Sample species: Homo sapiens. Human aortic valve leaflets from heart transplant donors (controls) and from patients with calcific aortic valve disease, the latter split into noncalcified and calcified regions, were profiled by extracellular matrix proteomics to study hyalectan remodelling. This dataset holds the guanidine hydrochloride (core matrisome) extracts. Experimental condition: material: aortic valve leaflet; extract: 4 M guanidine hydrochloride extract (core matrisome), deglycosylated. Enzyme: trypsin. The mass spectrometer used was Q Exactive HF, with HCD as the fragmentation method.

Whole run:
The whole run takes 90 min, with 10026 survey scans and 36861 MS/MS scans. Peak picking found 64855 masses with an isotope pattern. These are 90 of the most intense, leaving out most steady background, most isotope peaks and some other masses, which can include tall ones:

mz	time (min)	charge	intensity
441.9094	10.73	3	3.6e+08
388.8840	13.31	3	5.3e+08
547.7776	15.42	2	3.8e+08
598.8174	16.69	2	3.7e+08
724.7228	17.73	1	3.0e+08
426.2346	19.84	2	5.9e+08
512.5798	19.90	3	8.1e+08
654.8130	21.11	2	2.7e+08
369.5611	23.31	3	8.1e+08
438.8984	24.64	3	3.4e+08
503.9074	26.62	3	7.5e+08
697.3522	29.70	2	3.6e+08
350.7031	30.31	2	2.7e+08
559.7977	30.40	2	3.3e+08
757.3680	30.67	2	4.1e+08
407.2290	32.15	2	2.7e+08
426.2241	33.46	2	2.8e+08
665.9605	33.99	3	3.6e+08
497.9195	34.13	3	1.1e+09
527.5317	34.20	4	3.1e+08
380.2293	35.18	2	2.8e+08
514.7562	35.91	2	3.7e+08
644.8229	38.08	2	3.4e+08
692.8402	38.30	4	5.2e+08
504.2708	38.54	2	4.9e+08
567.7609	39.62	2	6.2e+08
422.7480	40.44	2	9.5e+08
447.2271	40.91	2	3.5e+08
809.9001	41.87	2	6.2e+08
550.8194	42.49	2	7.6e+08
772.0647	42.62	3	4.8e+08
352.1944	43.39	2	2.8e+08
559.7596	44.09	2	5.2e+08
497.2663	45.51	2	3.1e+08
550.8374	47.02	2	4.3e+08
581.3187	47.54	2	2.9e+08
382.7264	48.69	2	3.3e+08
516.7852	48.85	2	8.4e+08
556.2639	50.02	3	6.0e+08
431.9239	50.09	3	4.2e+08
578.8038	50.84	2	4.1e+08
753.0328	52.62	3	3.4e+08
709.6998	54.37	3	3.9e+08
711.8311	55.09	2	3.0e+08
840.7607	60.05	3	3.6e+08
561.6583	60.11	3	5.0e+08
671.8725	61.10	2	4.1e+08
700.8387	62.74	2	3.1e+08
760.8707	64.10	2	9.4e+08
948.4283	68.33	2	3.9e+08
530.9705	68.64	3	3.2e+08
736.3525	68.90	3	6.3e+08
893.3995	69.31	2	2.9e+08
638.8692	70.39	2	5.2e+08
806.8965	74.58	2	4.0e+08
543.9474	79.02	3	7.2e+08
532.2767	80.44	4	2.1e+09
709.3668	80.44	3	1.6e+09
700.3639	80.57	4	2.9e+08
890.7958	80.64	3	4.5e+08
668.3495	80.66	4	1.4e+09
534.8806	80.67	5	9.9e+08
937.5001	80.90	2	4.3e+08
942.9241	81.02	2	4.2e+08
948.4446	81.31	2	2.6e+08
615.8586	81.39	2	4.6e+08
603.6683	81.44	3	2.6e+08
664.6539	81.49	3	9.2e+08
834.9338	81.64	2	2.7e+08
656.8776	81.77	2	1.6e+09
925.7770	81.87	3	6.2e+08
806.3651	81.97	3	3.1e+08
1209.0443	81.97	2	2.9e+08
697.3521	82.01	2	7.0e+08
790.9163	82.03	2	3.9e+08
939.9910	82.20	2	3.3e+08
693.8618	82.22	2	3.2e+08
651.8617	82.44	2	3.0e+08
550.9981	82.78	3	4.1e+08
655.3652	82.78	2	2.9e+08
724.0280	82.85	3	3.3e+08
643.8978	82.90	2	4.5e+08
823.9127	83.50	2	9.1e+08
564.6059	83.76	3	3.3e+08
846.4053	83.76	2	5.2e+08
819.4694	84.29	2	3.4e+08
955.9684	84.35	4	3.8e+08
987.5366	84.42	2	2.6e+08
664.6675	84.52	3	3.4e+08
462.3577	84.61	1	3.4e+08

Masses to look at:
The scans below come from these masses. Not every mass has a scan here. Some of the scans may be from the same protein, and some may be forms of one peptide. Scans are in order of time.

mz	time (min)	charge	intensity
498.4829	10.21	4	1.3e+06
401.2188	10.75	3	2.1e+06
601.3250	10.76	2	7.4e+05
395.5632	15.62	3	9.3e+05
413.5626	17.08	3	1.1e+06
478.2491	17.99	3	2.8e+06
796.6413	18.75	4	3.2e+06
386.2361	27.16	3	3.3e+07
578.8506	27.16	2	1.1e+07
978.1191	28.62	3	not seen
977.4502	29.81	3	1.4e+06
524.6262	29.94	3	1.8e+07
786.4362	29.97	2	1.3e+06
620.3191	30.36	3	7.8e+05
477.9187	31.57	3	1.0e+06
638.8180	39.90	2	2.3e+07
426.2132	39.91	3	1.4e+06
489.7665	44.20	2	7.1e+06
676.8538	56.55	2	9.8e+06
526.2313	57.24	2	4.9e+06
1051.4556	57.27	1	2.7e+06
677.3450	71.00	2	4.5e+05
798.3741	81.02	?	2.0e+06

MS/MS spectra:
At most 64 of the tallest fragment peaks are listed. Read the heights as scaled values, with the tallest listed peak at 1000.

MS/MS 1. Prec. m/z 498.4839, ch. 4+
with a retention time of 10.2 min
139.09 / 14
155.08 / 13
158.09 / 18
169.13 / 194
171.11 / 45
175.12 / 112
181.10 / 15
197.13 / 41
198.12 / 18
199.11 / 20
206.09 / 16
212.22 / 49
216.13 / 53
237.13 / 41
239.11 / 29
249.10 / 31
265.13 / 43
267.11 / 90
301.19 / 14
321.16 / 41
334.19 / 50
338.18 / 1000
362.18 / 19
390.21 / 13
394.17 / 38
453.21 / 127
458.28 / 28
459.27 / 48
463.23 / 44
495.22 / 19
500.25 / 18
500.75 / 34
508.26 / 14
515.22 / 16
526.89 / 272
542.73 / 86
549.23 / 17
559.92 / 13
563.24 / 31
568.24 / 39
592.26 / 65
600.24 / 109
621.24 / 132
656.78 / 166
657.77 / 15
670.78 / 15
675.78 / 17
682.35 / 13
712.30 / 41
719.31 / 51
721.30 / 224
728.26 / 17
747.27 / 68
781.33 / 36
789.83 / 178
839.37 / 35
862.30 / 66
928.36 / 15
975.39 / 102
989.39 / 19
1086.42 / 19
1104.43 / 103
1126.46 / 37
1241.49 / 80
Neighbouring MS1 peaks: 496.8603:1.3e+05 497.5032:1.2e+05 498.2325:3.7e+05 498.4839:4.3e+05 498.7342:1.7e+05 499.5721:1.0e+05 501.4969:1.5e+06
Best hit: SKPVHELN(+0.98)REAC(+57.02)DDYR isolated at M+1
Probability correct: 0.90
Protein: Matrix Gla protein (MGP, P08493)
Explained peaks: 158.09 [y1-NH3] | 169.13 [int. PV-CO] | 175.12 [y1] | 197.13 [int. PV] | 198.12 [b2-H2O] | 199.11 [b2-NH3] | 216.13 [b2] | 237.13 [int. VH] | 239.11 [int. HE-CO] | 249.10 [int. HE-H2O] | 267.11 [int. HE] | 321.16 [y2-NH3] | 334.19 [int. PVH] | 338.18 [y2] | 453.21 [y3] | 463.23 [int. PVHE] | 495.22 [int. HELN(+0.98)] | 526.89 [y12+++] | 542.73 [y8++] | 559.92 [y13+++] | 568.24 [y4] | 592.26 [y14+++] | 600.24 [y9++] | 656.78 [y10++] | 712.30 [y11-H2O++] | 721.30 [y11++] | 728.26 [y5] | 789.83 [y12++] | 839.37 [y13++] | 928.36 [y7]

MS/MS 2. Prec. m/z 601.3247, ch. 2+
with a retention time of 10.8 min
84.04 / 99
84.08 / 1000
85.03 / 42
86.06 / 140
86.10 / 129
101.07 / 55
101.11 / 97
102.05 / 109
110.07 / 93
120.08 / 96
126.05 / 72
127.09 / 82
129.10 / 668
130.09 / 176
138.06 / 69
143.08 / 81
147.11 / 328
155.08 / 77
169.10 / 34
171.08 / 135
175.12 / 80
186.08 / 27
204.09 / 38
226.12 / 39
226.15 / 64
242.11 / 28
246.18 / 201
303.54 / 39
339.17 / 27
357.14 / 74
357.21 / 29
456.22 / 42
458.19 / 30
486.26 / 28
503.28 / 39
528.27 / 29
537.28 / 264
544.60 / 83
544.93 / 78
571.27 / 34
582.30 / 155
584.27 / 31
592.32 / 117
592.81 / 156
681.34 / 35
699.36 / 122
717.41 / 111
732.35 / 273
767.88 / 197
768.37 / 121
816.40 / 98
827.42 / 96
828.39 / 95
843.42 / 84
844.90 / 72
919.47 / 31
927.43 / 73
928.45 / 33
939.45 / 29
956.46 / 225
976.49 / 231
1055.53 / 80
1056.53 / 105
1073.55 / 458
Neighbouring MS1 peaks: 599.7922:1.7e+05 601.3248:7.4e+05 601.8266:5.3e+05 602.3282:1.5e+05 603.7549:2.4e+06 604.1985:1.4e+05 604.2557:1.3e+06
Best hit: KPGSDTLQEVK
Probability correct: 0.99
Protein: Chymase (CMA1, P23946)
Explained peaks: 84.04 [imm(E-H2O)] | 84.08 [imm(K-NH3)] | 86.10 [imm(L/I)] | 101.07 [imm(Q)] | 101.11 [a1] | 102.05 [imm(E)] | 129.10 [y1-H2O] | 130.09 [y1-NH3] | 147.11 [y1] | 226.15 [b2] | 242.11 [int. PGS] | 246.18 [y2] | 357.14 [int. PGSD] | 357.21 [y3-H2O] | 458.19 [int. PGSDT] | 486.26 [y4-NH3] | 503.28 [y4] | 528.27 [b10++] | 537.28 [y10++] | 571.27 [int. PGSDTL] | 592.32 [p-H2O++] | 592.81 [p-NH3++] | 699.36 [b7] | 717.41 [y6] | 827.42 [b8] | 919.47 [y8] | 939.45 [b9-NH3] | 956.46 [b9] | 976.49 [y9] | 1055.53 [b10] | 1056.53 [y10-NH3] | 1073.55 [y10]

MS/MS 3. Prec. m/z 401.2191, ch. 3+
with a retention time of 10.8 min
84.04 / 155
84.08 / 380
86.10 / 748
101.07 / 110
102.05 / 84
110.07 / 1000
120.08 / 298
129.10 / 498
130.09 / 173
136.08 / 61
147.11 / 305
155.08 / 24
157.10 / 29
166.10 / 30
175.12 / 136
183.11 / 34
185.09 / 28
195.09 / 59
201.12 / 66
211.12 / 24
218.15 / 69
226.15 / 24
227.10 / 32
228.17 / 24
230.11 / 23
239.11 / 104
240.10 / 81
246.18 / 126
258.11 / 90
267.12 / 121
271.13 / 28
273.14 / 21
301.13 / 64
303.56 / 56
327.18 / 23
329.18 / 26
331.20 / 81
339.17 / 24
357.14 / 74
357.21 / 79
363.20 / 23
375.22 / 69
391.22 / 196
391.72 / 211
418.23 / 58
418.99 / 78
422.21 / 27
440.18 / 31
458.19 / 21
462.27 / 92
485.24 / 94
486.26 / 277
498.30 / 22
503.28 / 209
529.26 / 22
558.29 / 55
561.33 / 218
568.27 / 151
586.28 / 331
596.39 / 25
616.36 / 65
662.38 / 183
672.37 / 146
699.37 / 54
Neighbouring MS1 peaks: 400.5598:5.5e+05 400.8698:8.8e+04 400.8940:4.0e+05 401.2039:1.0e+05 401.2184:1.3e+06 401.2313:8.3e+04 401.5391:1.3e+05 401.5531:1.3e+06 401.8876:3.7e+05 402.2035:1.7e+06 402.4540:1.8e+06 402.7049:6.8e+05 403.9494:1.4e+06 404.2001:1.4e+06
The same neutral mass as scan 2, in a different charge state and at about the same time. Recurring here: scan 2's b2, b7, y1, y2 and y4.
Best hit: KPGSDTLQEVK
Probability correct: 0.99
Protein: Chymase (CMA1, P23946)
Explained peaks: 84.04 [imm(E-H2O)] | 84.08 [imm(K-NH3)] | 86.10 [imm(L/I)] | 101.07 [imm(Q)] | 102.05 [imm(E)] | 129.10 [y1-H2O] | 130.09 [y1-NH3] | 147.11 [y1] | 226.15 [b2] | 228.17 [y2-H2O] | 246.18 [y2] | 357.14 [int. PGSD] | 357.21 [y3-H2O] | 375.22 [y3] | 458.19 [int. PGSDT] | 486.26 [y4-NH3] | 503.28 [y4] | 558.29 [a6] | 568.27 [b6-H2O] | 586.28 [b6] | 616.36 [y5] | 699.37 [b7]

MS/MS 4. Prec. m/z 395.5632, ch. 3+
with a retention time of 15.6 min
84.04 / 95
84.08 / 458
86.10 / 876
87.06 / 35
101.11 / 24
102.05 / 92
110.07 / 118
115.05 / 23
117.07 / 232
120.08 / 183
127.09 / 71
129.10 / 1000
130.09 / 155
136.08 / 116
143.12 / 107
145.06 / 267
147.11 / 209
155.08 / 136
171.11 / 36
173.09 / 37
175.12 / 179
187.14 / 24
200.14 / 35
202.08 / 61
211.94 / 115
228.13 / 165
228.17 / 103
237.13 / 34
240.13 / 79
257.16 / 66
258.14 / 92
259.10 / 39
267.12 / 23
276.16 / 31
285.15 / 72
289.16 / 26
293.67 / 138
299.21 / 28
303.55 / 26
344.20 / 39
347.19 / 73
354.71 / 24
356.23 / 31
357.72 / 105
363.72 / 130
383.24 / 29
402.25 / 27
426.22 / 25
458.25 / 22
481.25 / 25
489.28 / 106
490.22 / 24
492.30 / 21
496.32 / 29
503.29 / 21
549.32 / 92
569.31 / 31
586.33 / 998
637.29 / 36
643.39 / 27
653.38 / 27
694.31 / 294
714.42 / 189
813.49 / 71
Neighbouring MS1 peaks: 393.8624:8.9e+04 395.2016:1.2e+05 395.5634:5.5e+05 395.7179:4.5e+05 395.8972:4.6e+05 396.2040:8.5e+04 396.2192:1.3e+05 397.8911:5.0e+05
Best hit: SGGGLVKPGGSLR
Probability correct: 0.99
Protein: Immunoglobulin heavy variable 3-15 (IGHV3-15, A0A0B4J1V0) (or a close relative)
Explained peaks: 84.08 [imm(K-NH3)] | 86.10 [imm(L/I)] | 87.06 [int. GG-CO] | 101.11 [imm(K)] | 115.05 [int. GG] | 117.07 [a2] | 127.09 [int. PG-CO] | 143.12 [int. GL-CO] | 145.06 [b2] | 155.08 [int. PG] | 171.11 [int. GL] | 175.12 [y1] | 202.08 [b3] | 228.13 [int. GGL] | 228.17 [int. VK] | 240.13 [int. GSL-H2O] | 258.14 [int. GSL] | 259.10 [b4] | 285.15 [y6-NH3++] | 293.67 [y6++] | 357.72 [y7++] | 489.28 [y5] | 492.30 [y10++] | 549.32 [y12++] | 569.31 [y6-NH3] | 586.33 [y6] | 714.42 [y7] | 813.49 [y8]

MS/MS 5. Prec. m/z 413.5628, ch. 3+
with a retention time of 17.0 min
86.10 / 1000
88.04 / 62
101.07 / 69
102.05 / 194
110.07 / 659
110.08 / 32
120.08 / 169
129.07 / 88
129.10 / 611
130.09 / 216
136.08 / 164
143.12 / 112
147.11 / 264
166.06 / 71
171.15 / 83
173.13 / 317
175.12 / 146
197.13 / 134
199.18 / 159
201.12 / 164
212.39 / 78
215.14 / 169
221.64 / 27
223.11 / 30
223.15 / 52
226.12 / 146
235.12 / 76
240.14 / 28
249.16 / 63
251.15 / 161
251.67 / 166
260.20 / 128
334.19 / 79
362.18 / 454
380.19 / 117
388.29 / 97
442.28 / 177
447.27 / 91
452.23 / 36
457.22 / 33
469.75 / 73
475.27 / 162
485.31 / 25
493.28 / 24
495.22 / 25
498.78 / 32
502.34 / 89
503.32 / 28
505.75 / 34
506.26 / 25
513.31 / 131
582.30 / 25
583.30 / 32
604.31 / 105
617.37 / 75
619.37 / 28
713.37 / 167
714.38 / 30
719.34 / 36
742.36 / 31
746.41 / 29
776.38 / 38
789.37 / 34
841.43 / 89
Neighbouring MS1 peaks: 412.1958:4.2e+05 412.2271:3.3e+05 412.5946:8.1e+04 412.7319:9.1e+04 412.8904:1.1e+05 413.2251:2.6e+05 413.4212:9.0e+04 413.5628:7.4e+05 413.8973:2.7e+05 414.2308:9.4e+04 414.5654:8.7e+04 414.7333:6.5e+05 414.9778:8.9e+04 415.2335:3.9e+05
Best hit: EIHLEN(+0.98)NKLK
Probability correct: 0.95
Protein: Asporin (ASPN, Q9BXN1)
Explained peaks: 86.10 [imm(L/I)] | 102.05 [a1] | 110.07 [imm(H)] | 129.10 [y1-H2O] | 130.09 [y1-NH3] | 147.11 [y1] | 215.14 [a2] | 223.15 [int. IH-CO] | 251.15 [int. IH] | 251.67 [y4++] | 260.20 [y2] | 362.18 [b3-H2O] | 380.19 [b3] | 388.29 [y3] | 475.27 [b4-H2O] | 485.31 [y4-NH3] | 493.28 [b4] | 495.22 [int. HLEN(+0.98)] | 498.78 [y8++] | 502.34 [y4] | 604.31 [b5-H2O] | 617.37 [y5] | 719.34 [b6-H2O] | 746.41 [y6]

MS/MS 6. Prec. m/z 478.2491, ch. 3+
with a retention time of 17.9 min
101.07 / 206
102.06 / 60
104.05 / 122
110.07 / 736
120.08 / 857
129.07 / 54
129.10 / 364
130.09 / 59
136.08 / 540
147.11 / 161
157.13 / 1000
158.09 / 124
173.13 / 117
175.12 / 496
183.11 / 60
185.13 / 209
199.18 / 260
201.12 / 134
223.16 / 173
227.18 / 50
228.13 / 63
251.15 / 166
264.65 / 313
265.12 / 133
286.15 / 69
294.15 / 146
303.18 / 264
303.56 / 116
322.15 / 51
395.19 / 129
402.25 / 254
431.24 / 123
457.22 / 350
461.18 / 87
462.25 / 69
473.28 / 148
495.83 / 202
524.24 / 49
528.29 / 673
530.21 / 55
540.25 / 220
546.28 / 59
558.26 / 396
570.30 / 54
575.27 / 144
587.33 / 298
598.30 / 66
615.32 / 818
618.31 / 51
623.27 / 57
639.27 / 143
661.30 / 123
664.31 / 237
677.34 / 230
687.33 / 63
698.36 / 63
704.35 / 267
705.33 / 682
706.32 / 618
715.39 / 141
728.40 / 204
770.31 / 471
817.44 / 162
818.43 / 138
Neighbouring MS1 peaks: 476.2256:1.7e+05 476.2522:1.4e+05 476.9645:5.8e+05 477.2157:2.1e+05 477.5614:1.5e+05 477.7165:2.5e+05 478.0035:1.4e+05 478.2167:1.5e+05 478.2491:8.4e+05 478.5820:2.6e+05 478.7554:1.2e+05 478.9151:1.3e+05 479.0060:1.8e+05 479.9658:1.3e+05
Best hit: RNAN(+0.98)TFISPQQR
Probability correct: 0.60
Next best: RN(+0.98)ANTFISPQQR (confidence 0.40)
Protein: Matrix Gla protein (MGP, P08493)
Explained peaks for the leading candidate: 101.07 [imm(Q)] | 120.08 [imm(F)] | 158.09 [y1-NH3] | 175.12 [y1] | 264.65 [y4++] | 286.15 [y2-NH3] | 303.18 [y2] | 431.24 [y3] | 457.22 [b4] | 528.29 [y4] | 540.25 [b5-H2O] | 546.28 [y9++] | 558.26 [b5] | 598.30 [y5-NH3] | 615.32 [y5] | 677.34 [a6] | 687.33 [b6-H2O] | 705.33 [b6] | 728.40 [y6]

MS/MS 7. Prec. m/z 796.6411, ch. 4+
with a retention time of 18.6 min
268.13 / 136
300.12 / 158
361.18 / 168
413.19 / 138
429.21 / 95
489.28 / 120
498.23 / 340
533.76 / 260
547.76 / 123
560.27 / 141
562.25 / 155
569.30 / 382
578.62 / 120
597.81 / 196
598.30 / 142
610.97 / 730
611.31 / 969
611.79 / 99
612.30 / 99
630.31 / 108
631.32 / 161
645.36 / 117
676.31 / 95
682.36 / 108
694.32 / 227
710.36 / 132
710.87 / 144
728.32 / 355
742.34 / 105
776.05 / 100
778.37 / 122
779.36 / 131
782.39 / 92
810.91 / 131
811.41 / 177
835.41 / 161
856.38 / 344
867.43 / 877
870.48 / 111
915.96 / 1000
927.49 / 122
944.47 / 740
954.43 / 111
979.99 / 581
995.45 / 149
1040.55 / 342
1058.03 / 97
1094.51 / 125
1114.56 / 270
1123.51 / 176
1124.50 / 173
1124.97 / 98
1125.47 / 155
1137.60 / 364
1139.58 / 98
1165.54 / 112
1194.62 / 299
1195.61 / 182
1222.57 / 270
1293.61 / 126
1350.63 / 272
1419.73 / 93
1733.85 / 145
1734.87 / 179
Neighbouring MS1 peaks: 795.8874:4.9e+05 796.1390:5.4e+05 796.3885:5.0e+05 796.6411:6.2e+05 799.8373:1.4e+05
Best hit: no peptide assigned

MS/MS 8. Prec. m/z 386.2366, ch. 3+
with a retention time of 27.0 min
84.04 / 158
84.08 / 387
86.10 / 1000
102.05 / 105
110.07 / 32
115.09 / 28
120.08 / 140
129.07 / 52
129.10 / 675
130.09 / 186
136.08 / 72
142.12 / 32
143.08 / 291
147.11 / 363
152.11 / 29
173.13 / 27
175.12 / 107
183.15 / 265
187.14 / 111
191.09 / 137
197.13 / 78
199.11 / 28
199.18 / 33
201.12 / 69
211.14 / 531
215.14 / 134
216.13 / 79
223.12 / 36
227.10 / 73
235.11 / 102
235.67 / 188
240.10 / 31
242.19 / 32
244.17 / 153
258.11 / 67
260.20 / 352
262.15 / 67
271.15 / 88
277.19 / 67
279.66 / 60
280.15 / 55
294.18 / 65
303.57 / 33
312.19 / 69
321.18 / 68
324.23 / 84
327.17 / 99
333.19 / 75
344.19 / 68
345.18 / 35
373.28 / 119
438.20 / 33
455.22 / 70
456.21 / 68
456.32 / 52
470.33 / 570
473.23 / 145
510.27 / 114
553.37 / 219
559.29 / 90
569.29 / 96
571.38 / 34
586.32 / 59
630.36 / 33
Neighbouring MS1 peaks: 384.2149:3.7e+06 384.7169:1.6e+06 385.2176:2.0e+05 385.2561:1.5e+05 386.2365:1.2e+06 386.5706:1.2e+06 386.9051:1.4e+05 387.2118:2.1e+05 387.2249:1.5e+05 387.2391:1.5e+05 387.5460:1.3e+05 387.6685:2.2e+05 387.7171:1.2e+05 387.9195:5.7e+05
Best hit: SKEQLTPLIK
Probability correct: 0.99
Protein: Apolipoprotein A-II (APOA2, P02652)
Explained peaks: 84.04 [imm(E-H2O)] | 84.08 [imm(K-NH3)] | 86.10 [imm(L/I)] | 102.05 [imm(E)] | 129.10 [y1-H2O] | 130.09 [y1-NH3] | 147.11 [y1] | 183.15 [int. PL-CO] | 187.14 [y3++] | 197.13 [int. LT-H2O] | 199.11 [b2-NH3] | 211.14 [int. PL] | 215.14 [int. LT] | 216.13 [b2] | 235.67 [y4++] | 240.10 [int. EQ-H2O] | 242.19 [y2-H2O] | 258.11 [int. EQ] | 260.20 [y2] | 277.19 [y5-H2O++] | 294.18 [int. LTP-H2O] | 312.19 [int. LTP] | 324.23 [int. PLI] | 327.17 [b3-H2O] | 344.19 [b6++] | 345.18 [b3] | 373.28 [y3] | 455.22 [b4-H2O] | 456.21 [b4-NH3] | 470.33 [y4] | 473.23 [b4] | 553.37 [y5-H2O] | 569.29 [b5-NH3] | 586.32 [b5]

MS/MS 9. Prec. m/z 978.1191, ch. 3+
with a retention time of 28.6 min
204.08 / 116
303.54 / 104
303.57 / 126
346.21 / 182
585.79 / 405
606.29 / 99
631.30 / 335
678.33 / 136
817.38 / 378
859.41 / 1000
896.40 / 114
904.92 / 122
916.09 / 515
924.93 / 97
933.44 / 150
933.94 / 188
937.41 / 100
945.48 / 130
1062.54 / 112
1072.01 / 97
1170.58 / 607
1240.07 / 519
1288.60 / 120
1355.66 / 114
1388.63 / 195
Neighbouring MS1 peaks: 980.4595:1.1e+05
Best hit: GEP(+15.99)GPP(+15.99)GPAGFAGPP(+15.99)GADGQPGAKGEP(+15.99)GDAGAK
Probability correct: 0.35
Next best: something else (confidence 0.65)
Protein: Collagen alpha-1(I) chain (COL1A1, P02452), if the peptide is right
Explained peaks: 346.21 [y4] | 585.79 [y13++] | 631.30 [y7] | 678.33 [y15++] | 817.38 [y9] | 916.09 [y31+++] | 933.44 [y21++] | 933.94 [y21++ M+1] | 1170.58 [y13] | 1240.07 [y28++] | 1288.60 [y29++] | 1355.66 [y15]

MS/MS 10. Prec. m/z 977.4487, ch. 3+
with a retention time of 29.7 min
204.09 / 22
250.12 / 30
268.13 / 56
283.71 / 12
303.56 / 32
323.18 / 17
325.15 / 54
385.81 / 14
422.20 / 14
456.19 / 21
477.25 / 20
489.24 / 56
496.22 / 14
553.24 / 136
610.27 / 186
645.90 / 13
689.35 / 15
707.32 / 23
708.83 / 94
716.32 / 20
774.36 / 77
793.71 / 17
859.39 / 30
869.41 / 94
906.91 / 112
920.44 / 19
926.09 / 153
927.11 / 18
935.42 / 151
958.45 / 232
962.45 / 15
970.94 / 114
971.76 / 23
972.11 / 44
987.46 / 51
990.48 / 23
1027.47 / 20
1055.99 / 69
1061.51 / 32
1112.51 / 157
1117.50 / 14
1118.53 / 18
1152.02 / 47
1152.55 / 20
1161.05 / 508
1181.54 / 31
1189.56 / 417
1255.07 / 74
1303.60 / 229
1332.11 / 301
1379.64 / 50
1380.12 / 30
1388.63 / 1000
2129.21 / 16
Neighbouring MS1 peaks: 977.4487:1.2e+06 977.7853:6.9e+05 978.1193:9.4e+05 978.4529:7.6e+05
Best hit: GPP(+15.99)GPMGPP(+15.99)GLAGPP(+15.99)GESGREGAP(+15.99)GAEGSP(+15.99)GR
Probability correct: 0.70
Next best: something else (confidence 0.30)
Protein: Collagen alpha-1(I) chain (COL1A1, P02452), if the peptide is right
Explained peaks: 250.12 [b3-H2O] | 268.13 [b3] | 325.15 [b4] | 422.20 [b5] | 456.19 [int. P(+15.99)GPMG] | 489.24 [y5] | 496.22 [int. PP(+15.99)GPM] | 553.24 [b6] | 610.27 [b7] | 707.32 [b8] | 708.83 [y15++] | 859.39 [y9] | 906.91 [y19++] | 926.09 [y30+++] | 935.42 [y20++] | 958.45 [y31+++] | 970.94 [y21++] | 971.76 [p-NH3+++] | 987.46 [y11] | 990.48 [b11] | 1027.47 [y22++] | 1055.99 [y23++] | 1061.51 [b12] | 1112.51 [y24++] | 1118.53 [b13] | 1152.02 [y25-H2O++] | 1152.55 [y25-NH3++] | 1161.05 [y25++] | 1189.56 [y26++] | 1255.07 [y27++] | 1303.60 [y28++] | 1332.11 [y29++] | 1379.64 [y30-H2O++] | 1380.12 [y30-NH3++] | 1388.63 [y30++]

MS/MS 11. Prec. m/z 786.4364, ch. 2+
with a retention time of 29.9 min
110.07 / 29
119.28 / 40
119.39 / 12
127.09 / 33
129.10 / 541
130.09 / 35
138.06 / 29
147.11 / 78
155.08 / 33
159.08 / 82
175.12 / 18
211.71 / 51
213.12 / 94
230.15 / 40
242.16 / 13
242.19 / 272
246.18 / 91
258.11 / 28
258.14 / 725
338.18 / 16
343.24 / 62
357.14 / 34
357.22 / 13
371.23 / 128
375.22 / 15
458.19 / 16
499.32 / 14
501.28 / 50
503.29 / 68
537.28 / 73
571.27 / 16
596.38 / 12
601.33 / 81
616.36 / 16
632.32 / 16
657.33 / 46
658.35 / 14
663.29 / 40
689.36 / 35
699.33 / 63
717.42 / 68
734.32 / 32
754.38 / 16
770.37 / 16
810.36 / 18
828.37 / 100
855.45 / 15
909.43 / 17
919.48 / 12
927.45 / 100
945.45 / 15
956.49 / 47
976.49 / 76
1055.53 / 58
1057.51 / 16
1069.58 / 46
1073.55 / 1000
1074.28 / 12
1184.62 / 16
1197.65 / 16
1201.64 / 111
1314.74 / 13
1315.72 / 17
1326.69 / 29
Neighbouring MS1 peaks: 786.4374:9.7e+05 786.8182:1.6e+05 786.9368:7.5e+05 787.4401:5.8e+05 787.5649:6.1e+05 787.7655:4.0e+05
Relative to scan 3, the neutral mass is about 370.22 Da heavier. Recurring here: scan 3's y1, y2, y3, y4 and y5. Shifted by that mass: that scan's b2 to 596.38 (b6 here), b7 to 1069.58 (b11 here).
Best hit: TGVLKPGSDTLQEVK
Probability correct: 0.99
Protein: Chymase (CMA1, P23946)
Explained peaks: 127.09 [int. PG-CO] | 129.10 [y1-H2O] | 130.09 [y1-NH3] | 147.11 [y1] | 155.08 [int. PG] | 159.08 [b2] | 230.15 [a3] | 242.19 [int. LK] | 246.18 [y2] | 258.14 [b3] | 343.24 [a4] | 357.14 [int. PGSD] | 357.22 [y3-H2O] | 371.23 [b4] | 375.22 [y3] | 458.19 [int. PGSDT] | 499.32 [b5] | 503.29 [y4] | 537.28 [y10++] | 571.27 [int. PGSDTL] | 596.38 [b6] | 601.33 [y11++] | 616.36 [y5] | 717.42 [y6] | 855.45 [b9] | 919.48 [y8] | 976.49 [y9] | 1055.53 [y10-H2O] | 1069.58 [b11] | 1073.55 [y10] | 1184.62 [y11-NH3] | 1197.65 [b12] | 1201.64 [y11] | 1314.74 [y12] | 1326.69 [b13]

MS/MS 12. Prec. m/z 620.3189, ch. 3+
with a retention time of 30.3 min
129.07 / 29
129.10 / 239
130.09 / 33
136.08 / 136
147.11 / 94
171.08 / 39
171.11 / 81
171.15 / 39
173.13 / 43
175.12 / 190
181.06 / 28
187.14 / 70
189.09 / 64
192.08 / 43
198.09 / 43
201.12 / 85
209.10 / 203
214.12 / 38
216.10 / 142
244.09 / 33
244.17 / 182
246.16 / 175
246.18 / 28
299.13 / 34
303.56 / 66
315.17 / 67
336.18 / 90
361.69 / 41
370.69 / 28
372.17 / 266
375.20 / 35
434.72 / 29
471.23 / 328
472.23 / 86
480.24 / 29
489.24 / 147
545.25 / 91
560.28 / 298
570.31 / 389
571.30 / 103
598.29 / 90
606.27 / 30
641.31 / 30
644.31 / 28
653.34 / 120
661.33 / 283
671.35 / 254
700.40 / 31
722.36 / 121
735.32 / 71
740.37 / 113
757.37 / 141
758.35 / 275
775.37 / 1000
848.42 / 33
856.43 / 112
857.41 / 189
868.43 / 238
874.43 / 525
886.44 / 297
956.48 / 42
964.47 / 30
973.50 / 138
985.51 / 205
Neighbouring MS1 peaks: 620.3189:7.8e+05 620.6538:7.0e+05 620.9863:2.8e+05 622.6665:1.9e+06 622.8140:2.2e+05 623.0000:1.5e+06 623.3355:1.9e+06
Best hit: AHYVVTSQVVNTANEAR
Probability correct: 0.99
Protein: Inter-alpha-trypsin inhibitor heavy chain H1 (ITIH1, P19827)
Explained peaks: 136.08 [imm(Y)] | 171.08 [int. TS-H2O] | 173.13 [int. VT-CO] | 175.12 [y1] | 189.09 [int. TS] | 198.09 [int. SQ-H2O] | 201.12 [int. VT] | 209.10 [b2] | 214.12 [int. VN] | 216.10 [int. SQ] | 244.09 [int. NE] | 246.16 [y2] | 315.17 [int. SQV] | 336.18 [b6++] | 370.69 [b7-H2O++] | 372.17 [b3] | 375.20 [y3] | 434.72 [b8-H2O++] | 471.23 [b4] | 489.24 [y4] | 560.28 [y5] | 570.31 [b5] | 644.31 [y6-NH3] | 653.34 [b6-H2O] | 661.33 [y6] | 671.35 [b6] | 740.37 [b7-H2O] | 757.37 [y7-H2O] | 758.35 [y7-NH3] | 775.37 [y7] | 856.43 [y8-H2O] | 857.41 [y8-NH3] | 868.43 [b8-H2O] | 874.43 [y8] | 886.44 [b8] | 956.48 [y9-NH3] | 973.50 [y9] | 985.51 [b9]

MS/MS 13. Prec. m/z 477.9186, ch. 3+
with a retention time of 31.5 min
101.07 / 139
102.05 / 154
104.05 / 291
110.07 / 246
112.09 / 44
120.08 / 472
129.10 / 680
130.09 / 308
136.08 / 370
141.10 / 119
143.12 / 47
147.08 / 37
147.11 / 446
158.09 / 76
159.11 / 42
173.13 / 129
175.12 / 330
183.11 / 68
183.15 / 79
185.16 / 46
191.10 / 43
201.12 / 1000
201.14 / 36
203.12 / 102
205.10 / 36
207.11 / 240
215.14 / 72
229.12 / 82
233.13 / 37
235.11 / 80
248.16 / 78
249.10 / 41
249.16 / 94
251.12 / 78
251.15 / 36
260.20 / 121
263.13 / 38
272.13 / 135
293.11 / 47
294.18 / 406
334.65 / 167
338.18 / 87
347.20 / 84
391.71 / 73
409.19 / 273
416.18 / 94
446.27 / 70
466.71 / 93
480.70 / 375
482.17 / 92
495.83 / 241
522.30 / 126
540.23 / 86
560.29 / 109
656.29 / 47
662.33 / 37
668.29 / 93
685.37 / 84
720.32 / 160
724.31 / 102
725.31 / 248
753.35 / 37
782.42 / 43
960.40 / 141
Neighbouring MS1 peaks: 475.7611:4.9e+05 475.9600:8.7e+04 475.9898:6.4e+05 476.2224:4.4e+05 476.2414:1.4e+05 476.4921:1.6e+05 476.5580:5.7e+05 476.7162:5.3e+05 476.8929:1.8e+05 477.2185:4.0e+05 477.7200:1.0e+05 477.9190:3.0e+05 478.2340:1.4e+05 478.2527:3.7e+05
Best hit: RN(+0.98)HMQYEIVIK
Probability correct: 0.90
Protein: Inter-alpha-trypsin inhibitor heavy chain H1 (ITIH1, P19827)
Explained peaks: 101.07 [imm(Q)] | 102.05 [imm(E)] | 104.05 [imm(M)] | 110.07 [imm(H)] | 112.09 [imm(R-NH3)] | 129.10 [y1-H2O] | 130.09 [y1-NH3] | 136.08 [imm(Y)] | 147.11 [y1] | 205.10 [b3++] | 260.20 [y2] | 272.13 [b2] | 334.65 [b5++] | 409.19 [b3] | 416.18 [b6++] | 480.70 [b7++] | 540.23 [b4] | 668.29 [b5] | 960.40 [b7]

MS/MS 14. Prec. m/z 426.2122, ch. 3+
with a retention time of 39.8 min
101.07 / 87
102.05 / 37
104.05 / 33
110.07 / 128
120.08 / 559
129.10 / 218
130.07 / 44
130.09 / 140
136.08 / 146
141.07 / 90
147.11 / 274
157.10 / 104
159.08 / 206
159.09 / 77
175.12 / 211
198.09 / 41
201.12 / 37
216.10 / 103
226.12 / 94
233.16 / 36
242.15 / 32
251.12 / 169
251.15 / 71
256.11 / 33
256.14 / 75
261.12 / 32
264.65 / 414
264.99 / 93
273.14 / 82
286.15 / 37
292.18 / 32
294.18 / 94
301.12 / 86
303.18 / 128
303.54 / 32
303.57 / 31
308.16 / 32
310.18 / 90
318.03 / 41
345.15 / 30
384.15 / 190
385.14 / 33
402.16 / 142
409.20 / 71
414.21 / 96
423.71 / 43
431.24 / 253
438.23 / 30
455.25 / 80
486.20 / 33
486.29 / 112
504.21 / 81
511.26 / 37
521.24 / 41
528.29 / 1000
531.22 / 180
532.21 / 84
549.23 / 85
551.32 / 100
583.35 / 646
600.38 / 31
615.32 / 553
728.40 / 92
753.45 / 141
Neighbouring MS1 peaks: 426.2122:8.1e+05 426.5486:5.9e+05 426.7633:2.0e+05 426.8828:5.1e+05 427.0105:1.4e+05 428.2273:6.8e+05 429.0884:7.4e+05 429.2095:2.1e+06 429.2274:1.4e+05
Best hit: N(+0.98)ANTFISPQQR
Probability correct: 0.85
Next best: NAN(+0.98)TFISPQQR (confidence 0.15)
Protein: Matrix Gla protein (MGP, P08493)
Explained peaks for the leading candidate: 101.07 [imm(Q)] | 120.08 [imm(F)] | 159.08 [a2] | 175.12 [y1] | 198.09 [int. NT-H2O] | 201.12 [int. IS] | 216.10 [int. NT] | 226.12 [int. PQ] | 256.14 [y4-NH3++] | 264.65 [y4++] | 286.15 [y2-NH3] | 301.12 [b3] | 303.18 [y2] | 308.16 [y5++] | 384.15 [b4-H2O] | 385.14 [b4-NH3] | 402.16 [b4] | 414.21 [y3-NH3] | 431.24 [y3] | 438.23 [y7++] | 511.26 [y4-NH3] | 521.24 [a5] | 528.29 [y4] | 531.22 [b5-H2O] | 549.23 [b5] | 615.32 [y5] | 728.40 [y6]

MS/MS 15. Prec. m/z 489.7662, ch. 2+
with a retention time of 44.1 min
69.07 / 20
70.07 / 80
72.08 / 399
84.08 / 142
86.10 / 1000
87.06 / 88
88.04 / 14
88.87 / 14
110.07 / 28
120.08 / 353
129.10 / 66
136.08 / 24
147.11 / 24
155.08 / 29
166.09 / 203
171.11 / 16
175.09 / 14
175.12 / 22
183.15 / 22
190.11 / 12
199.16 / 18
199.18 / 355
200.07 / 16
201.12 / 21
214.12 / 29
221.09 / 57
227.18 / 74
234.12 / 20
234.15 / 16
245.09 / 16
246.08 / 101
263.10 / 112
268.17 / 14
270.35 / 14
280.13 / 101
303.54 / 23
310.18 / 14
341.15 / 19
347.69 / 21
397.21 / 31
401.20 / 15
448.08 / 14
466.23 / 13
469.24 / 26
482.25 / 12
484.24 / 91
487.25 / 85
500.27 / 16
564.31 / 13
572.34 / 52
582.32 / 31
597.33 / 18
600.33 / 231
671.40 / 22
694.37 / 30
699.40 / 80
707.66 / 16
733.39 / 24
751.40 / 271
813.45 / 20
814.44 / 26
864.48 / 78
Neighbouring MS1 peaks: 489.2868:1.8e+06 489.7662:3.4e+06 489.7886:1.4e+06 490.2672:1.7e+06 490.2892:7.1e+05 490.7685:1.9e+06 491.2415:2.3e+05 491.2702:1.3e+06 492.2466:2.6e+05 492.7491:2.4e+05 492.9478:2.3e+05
Best hit: KAGTELVNF
Probability correct: 0.95
Protein: Apolipoprotein A-II (APOA2, P02652)
Explained peaks: 72.08 [imm(V)] | 84.08 [imm(K-NH3)] | 86.10 [imm(L/I)] | 87.06 [imm(N)] | 120.08 [imm(F)] | 166.09 [y1] | 214.12 [int. VN] | 263.10 [y2-NH3] | 280.13 [y2] | 401.20 [int. GTEL] | 469.24 [b5-H2O] | 487.25 [b5] | 572.34 [a6] | 582.32 [b6-H2O] | 600.33 [b6] | 699.40 [b7] | 813.45 [b8]

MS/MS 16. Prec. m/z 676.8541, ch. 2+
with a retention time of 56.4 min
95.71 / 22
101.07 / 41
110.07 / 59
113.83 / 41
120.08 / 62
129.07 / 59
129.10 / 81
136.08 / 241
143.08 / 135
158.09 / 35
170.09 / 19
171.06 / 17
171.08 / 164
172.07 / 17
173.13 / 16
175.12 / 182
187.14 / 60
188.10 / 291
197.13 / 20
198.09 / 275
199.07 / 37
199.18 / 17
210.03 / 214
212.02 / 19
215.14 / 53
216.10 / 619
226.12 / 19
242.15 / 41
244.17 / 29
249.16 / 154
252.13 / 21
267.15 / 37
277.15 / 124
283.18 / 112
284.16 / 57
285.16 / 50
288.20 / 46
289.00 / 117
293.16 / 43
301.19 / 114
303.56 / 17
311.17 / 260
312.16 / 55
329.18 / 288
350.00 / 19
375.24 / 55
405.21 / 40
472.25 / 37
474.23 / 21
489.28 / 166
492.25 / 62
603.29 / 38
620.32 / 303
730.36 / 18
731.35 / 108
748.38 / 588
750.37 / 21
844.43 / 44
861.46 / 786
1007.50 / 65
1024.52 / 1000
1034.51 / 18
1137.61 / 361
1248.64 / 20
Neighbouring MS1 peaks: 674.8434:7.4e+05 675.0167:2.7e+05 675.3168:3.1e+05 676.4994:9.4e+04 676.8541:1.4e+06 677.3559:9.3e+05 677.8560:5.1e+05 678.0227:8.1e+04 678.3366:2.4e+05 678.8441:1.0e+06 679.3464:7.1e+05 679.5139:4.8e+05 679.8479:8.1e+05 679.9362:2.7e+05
Best hit: NTLYLQMNSLR
Probability correct: 0.99
Protein: Immunoglobulin heavy variable 3-74 (IGHV3-74, A0A0B4J1X5) (or a close relative)
Explained peaks: 101.07 [imm(Q)] | 136.08 [imm(Y)] | 158.09 [y1-NH3] | 175.12 [y1] | 187.14 [int. TL-CO] | 188.10 [a2] | 197.13 [int. TL-H2O] | 198.09 [b2-H2O] | 199.07 [b2-NH3] | 215.14 [int. TL] | 216.10 [b2] | 242.15 [int. LQ] | 249.16 [int. LY-CO] | 277.15 [int. LY] | 288.20 [y2] | 301.19 [a3] | 311.17 [b3-H2O] | 312.16 [b3-NH3] | 329.18 [b3] | 375.24 [y3] | 405.21 [int. YLQ] | 472.25 [y4-NH3] | 474.23 [b4-H2O] | 489.28 [y4] | 492.25 [b4] | 603.29 [y5-NH3] | 620.32 [y5] | 730.36 [y6-H2O] | 731.35 [y6-NH3] | 748.38 [y6] | 844.43 [y7-NH3] | 861.46 [y7] | 1007.50 [y8-NH3] | 1024.52 [y8] | 1137.61 [y9]

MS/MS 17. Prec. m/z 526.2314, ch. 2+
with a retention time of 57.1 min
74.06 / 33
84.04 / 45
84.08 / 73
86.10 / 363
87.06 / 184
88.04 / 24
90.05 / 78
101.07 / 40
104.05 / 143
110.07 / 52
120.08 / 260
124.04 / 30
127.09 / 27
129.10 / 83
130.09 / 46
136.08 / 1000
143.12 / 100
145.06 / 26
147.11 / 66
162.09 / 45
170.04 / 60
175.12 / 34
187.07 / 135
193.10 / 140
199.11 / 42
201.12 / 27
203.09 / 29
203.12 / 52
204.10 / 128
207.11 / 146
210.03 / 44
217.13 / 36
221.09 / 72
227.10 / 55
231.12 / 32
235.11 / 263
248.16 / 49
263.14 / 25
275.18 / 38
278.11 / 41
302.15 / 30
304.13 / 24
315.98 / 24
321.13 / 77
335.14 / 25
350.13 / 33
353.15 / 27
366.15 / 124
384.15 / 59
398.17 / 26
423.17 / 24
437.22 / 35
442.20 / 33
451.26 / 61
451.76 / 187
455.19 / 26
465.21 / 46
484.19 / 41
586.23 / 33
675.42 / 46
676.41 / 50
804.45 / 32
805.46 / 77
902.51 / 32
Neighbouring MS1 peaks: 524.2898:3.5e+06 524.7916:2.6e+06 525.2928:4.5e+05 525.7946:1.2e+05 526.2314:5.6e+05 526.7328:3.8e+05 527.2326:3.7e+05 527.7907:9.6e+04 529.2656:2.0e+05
Best hit: YAMVYGYNA
Probability correct: 0.98
Protein: Matrix Gla protein (MGP, P08493)
Explained peaks: 87.06 [imm(N)] | 90.05 [y1] | 104.05 [imm(M)] | 136.08 [imm(Y)] | 187.07 [y2-NH3] | 204.10 [y2] | 207.11 [a2] | 235.11 [b2] | 302.15 [int. AMV] | 335.14 [int. GYN] | 350.13 [y3-NH3] | 366.15 [b3] | 384.15 [int. YGY] | 437.22 [a4] | 465.21 [b4]

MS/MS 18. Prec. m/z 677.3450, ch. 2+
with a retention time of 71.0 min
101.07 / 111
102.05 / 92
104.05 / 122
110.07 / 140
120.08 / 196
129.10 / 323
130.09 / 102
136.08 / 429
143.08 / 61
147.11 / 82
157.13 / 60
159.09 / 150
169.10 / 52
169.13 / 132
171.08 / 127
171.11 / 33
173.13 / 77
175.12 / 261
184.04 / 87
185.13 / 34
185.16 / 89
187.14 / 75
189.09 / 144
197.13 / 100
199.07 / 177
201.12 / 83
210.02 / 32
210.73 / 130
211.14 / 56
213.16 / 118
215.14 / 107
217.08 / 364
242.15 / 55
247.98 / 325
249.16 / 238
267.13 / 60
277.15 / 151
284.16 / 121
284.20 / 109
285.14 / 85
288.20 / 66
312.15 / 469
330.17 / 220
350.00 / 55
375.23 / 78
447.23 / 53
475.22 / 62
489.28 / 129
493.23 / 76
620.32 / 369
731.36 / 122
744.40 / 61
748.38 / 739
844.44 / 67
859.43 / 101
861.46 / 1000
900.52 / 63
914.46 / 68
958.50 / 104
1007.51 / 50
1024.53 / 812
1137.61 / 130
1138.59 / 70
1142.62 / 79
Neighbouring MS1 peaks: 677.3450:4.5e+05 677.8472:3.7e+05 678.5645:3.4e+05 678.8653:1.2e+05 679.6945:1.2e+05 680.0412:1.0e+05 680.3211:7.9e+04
Relative to scan 16, the neutral mass is about 0.98 Da heavier. Shared peaks include scan 16's y2, y3, y4, y5, y6, y7, y8 and y9. Shifted by that mass: that scan's b2 to 217.08, b3 to 330.17, b4 to 493.23.
Best hit: N(+0.98)TLYLQMNSLR
Probability correct: 0.98
Protein: Immunoglobulin heavy variable 3-74 (IGHV3-74, A0A0B4J1X5) (or a close relative)
Explained peaks: 101.07 [imm(Q)] | 104.05 [imm(M)] | 136.08 [imm(Y)] | 173.13 [int. SL-CO] | 175.12 [y1] | 187.14 [int. TL-CO] | 189.09 [a2] | 197.13 [int. TL-H2O] | 199.07 [b2-H2O] | 201.12 [int. SL] | 215.14 [int. TL] | 217.08 [b2] | 242.15 [int. LQ] | 249.16 [int. LY-CO] | 277.15 [int. LY] | 288.20 [y2] | 312.15 [b3-H2O] | 330.17 [b3] | 375.23 [y3] | 475.22 [b4-H2O] | 489.28 [y4] | 493.23 [b4] | 620.32 [y5] | 731.36 [y6-NH3] | 748.38 [y6] | 844.44 [y7-NH3] | 861.46 [y7] | 1024.53 [y8] | 1137.61 [y9]

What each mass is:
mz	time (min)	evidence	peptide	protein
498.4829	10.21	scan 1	SKPVHELN(+0.98)REAC(+57.02)DDYR isolated at M+1	MGP
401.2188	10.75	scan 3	KPGSDTLQEVK	CMA1
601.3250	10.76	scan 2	KPGSDTLQEVK	CMA1
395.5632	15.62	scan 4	SGGGLVKPGGSLR	IGHV3-15 (or a close relative)
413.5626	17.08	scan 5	EIHLEN(+0.98)NKLK	ASPN
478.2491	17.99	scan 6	RNAN(+0.98)TFISPQQR (site uncertain)	MGP
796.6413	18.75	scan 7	unknown	-
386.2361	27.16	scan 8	SKEQLTPLIK	APOA2
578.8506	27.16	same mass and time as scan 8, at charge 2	SKEQLTPLIK	APOA2
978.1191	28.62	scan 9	GEP(+15.99)GPP(+15.99)GPAGFAGPP(+15.99)GADGQPGAKGEP(+15.99)GDAGAK (only a guess)	COL1A1, if the peptide is right
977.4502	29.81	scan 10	GPP(+15.99)GPMGPP(+15.99)GLAGPP(+15.99)GESGREGAP(+15.99)GAEGSP(+15.99)GR (uncertain)	COL1A1, if the peptide is right
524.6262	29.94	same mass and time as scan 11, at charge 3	TGVLKPGSDTLQEVK	CMA1
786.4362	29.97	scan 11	TGVLKPGSDTLQEVK	CMA1
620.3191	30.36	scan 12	AHYVVTSQVVNTANEAR	ITIH1
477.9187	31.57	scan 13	RN(+0.98)HMQYEIVIK	ITIH1
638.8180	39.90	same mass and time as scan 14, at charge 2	N(+0.98)ANTFISPQQR (site uncertain)	MGP
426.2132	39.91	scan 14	N(+0.98)ANTFISPQQR (site uncertain)	MGP
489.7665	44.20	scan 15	KAGTELVNF	APOA2
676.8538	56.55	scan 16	NTLYLQMNSLR	IGHV3-74 (or a close relative)
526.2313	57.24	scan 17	YAMVYGYNA	MGP
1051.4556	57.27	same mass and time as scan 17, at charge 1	YAMVYGYNA	MGP
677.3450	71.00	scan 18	N(+0.98)TLYLQMNSLR	IGHV3-74 (or a close relative)
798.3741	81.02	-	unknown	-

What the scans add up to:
- Scans 1, 6, 14 and 17: 4 peptides of Matrix Gla protein (MGP, P08493). These scans cover residues 38-49, 62-77 and 82-90 of its 103 residues.
- Scans 2, 3 and 11: 2 peptides of Chymase (CMA1, P23946). These scans cover residues 152-166 of its 247 residues.
- Scans 8 and 15: 2 peptides of Apolipoprotein A-II (APOA2, P02652). These scans cover residues 68-86 of its 100 residues.
- Scans 12 and 13: 2 peptides of Inter-alpha-trypsin inhibitor heavy chain H1 (ITIH1, P19827). These scans cover residues 67-83 and 170-180 of its 911 residues.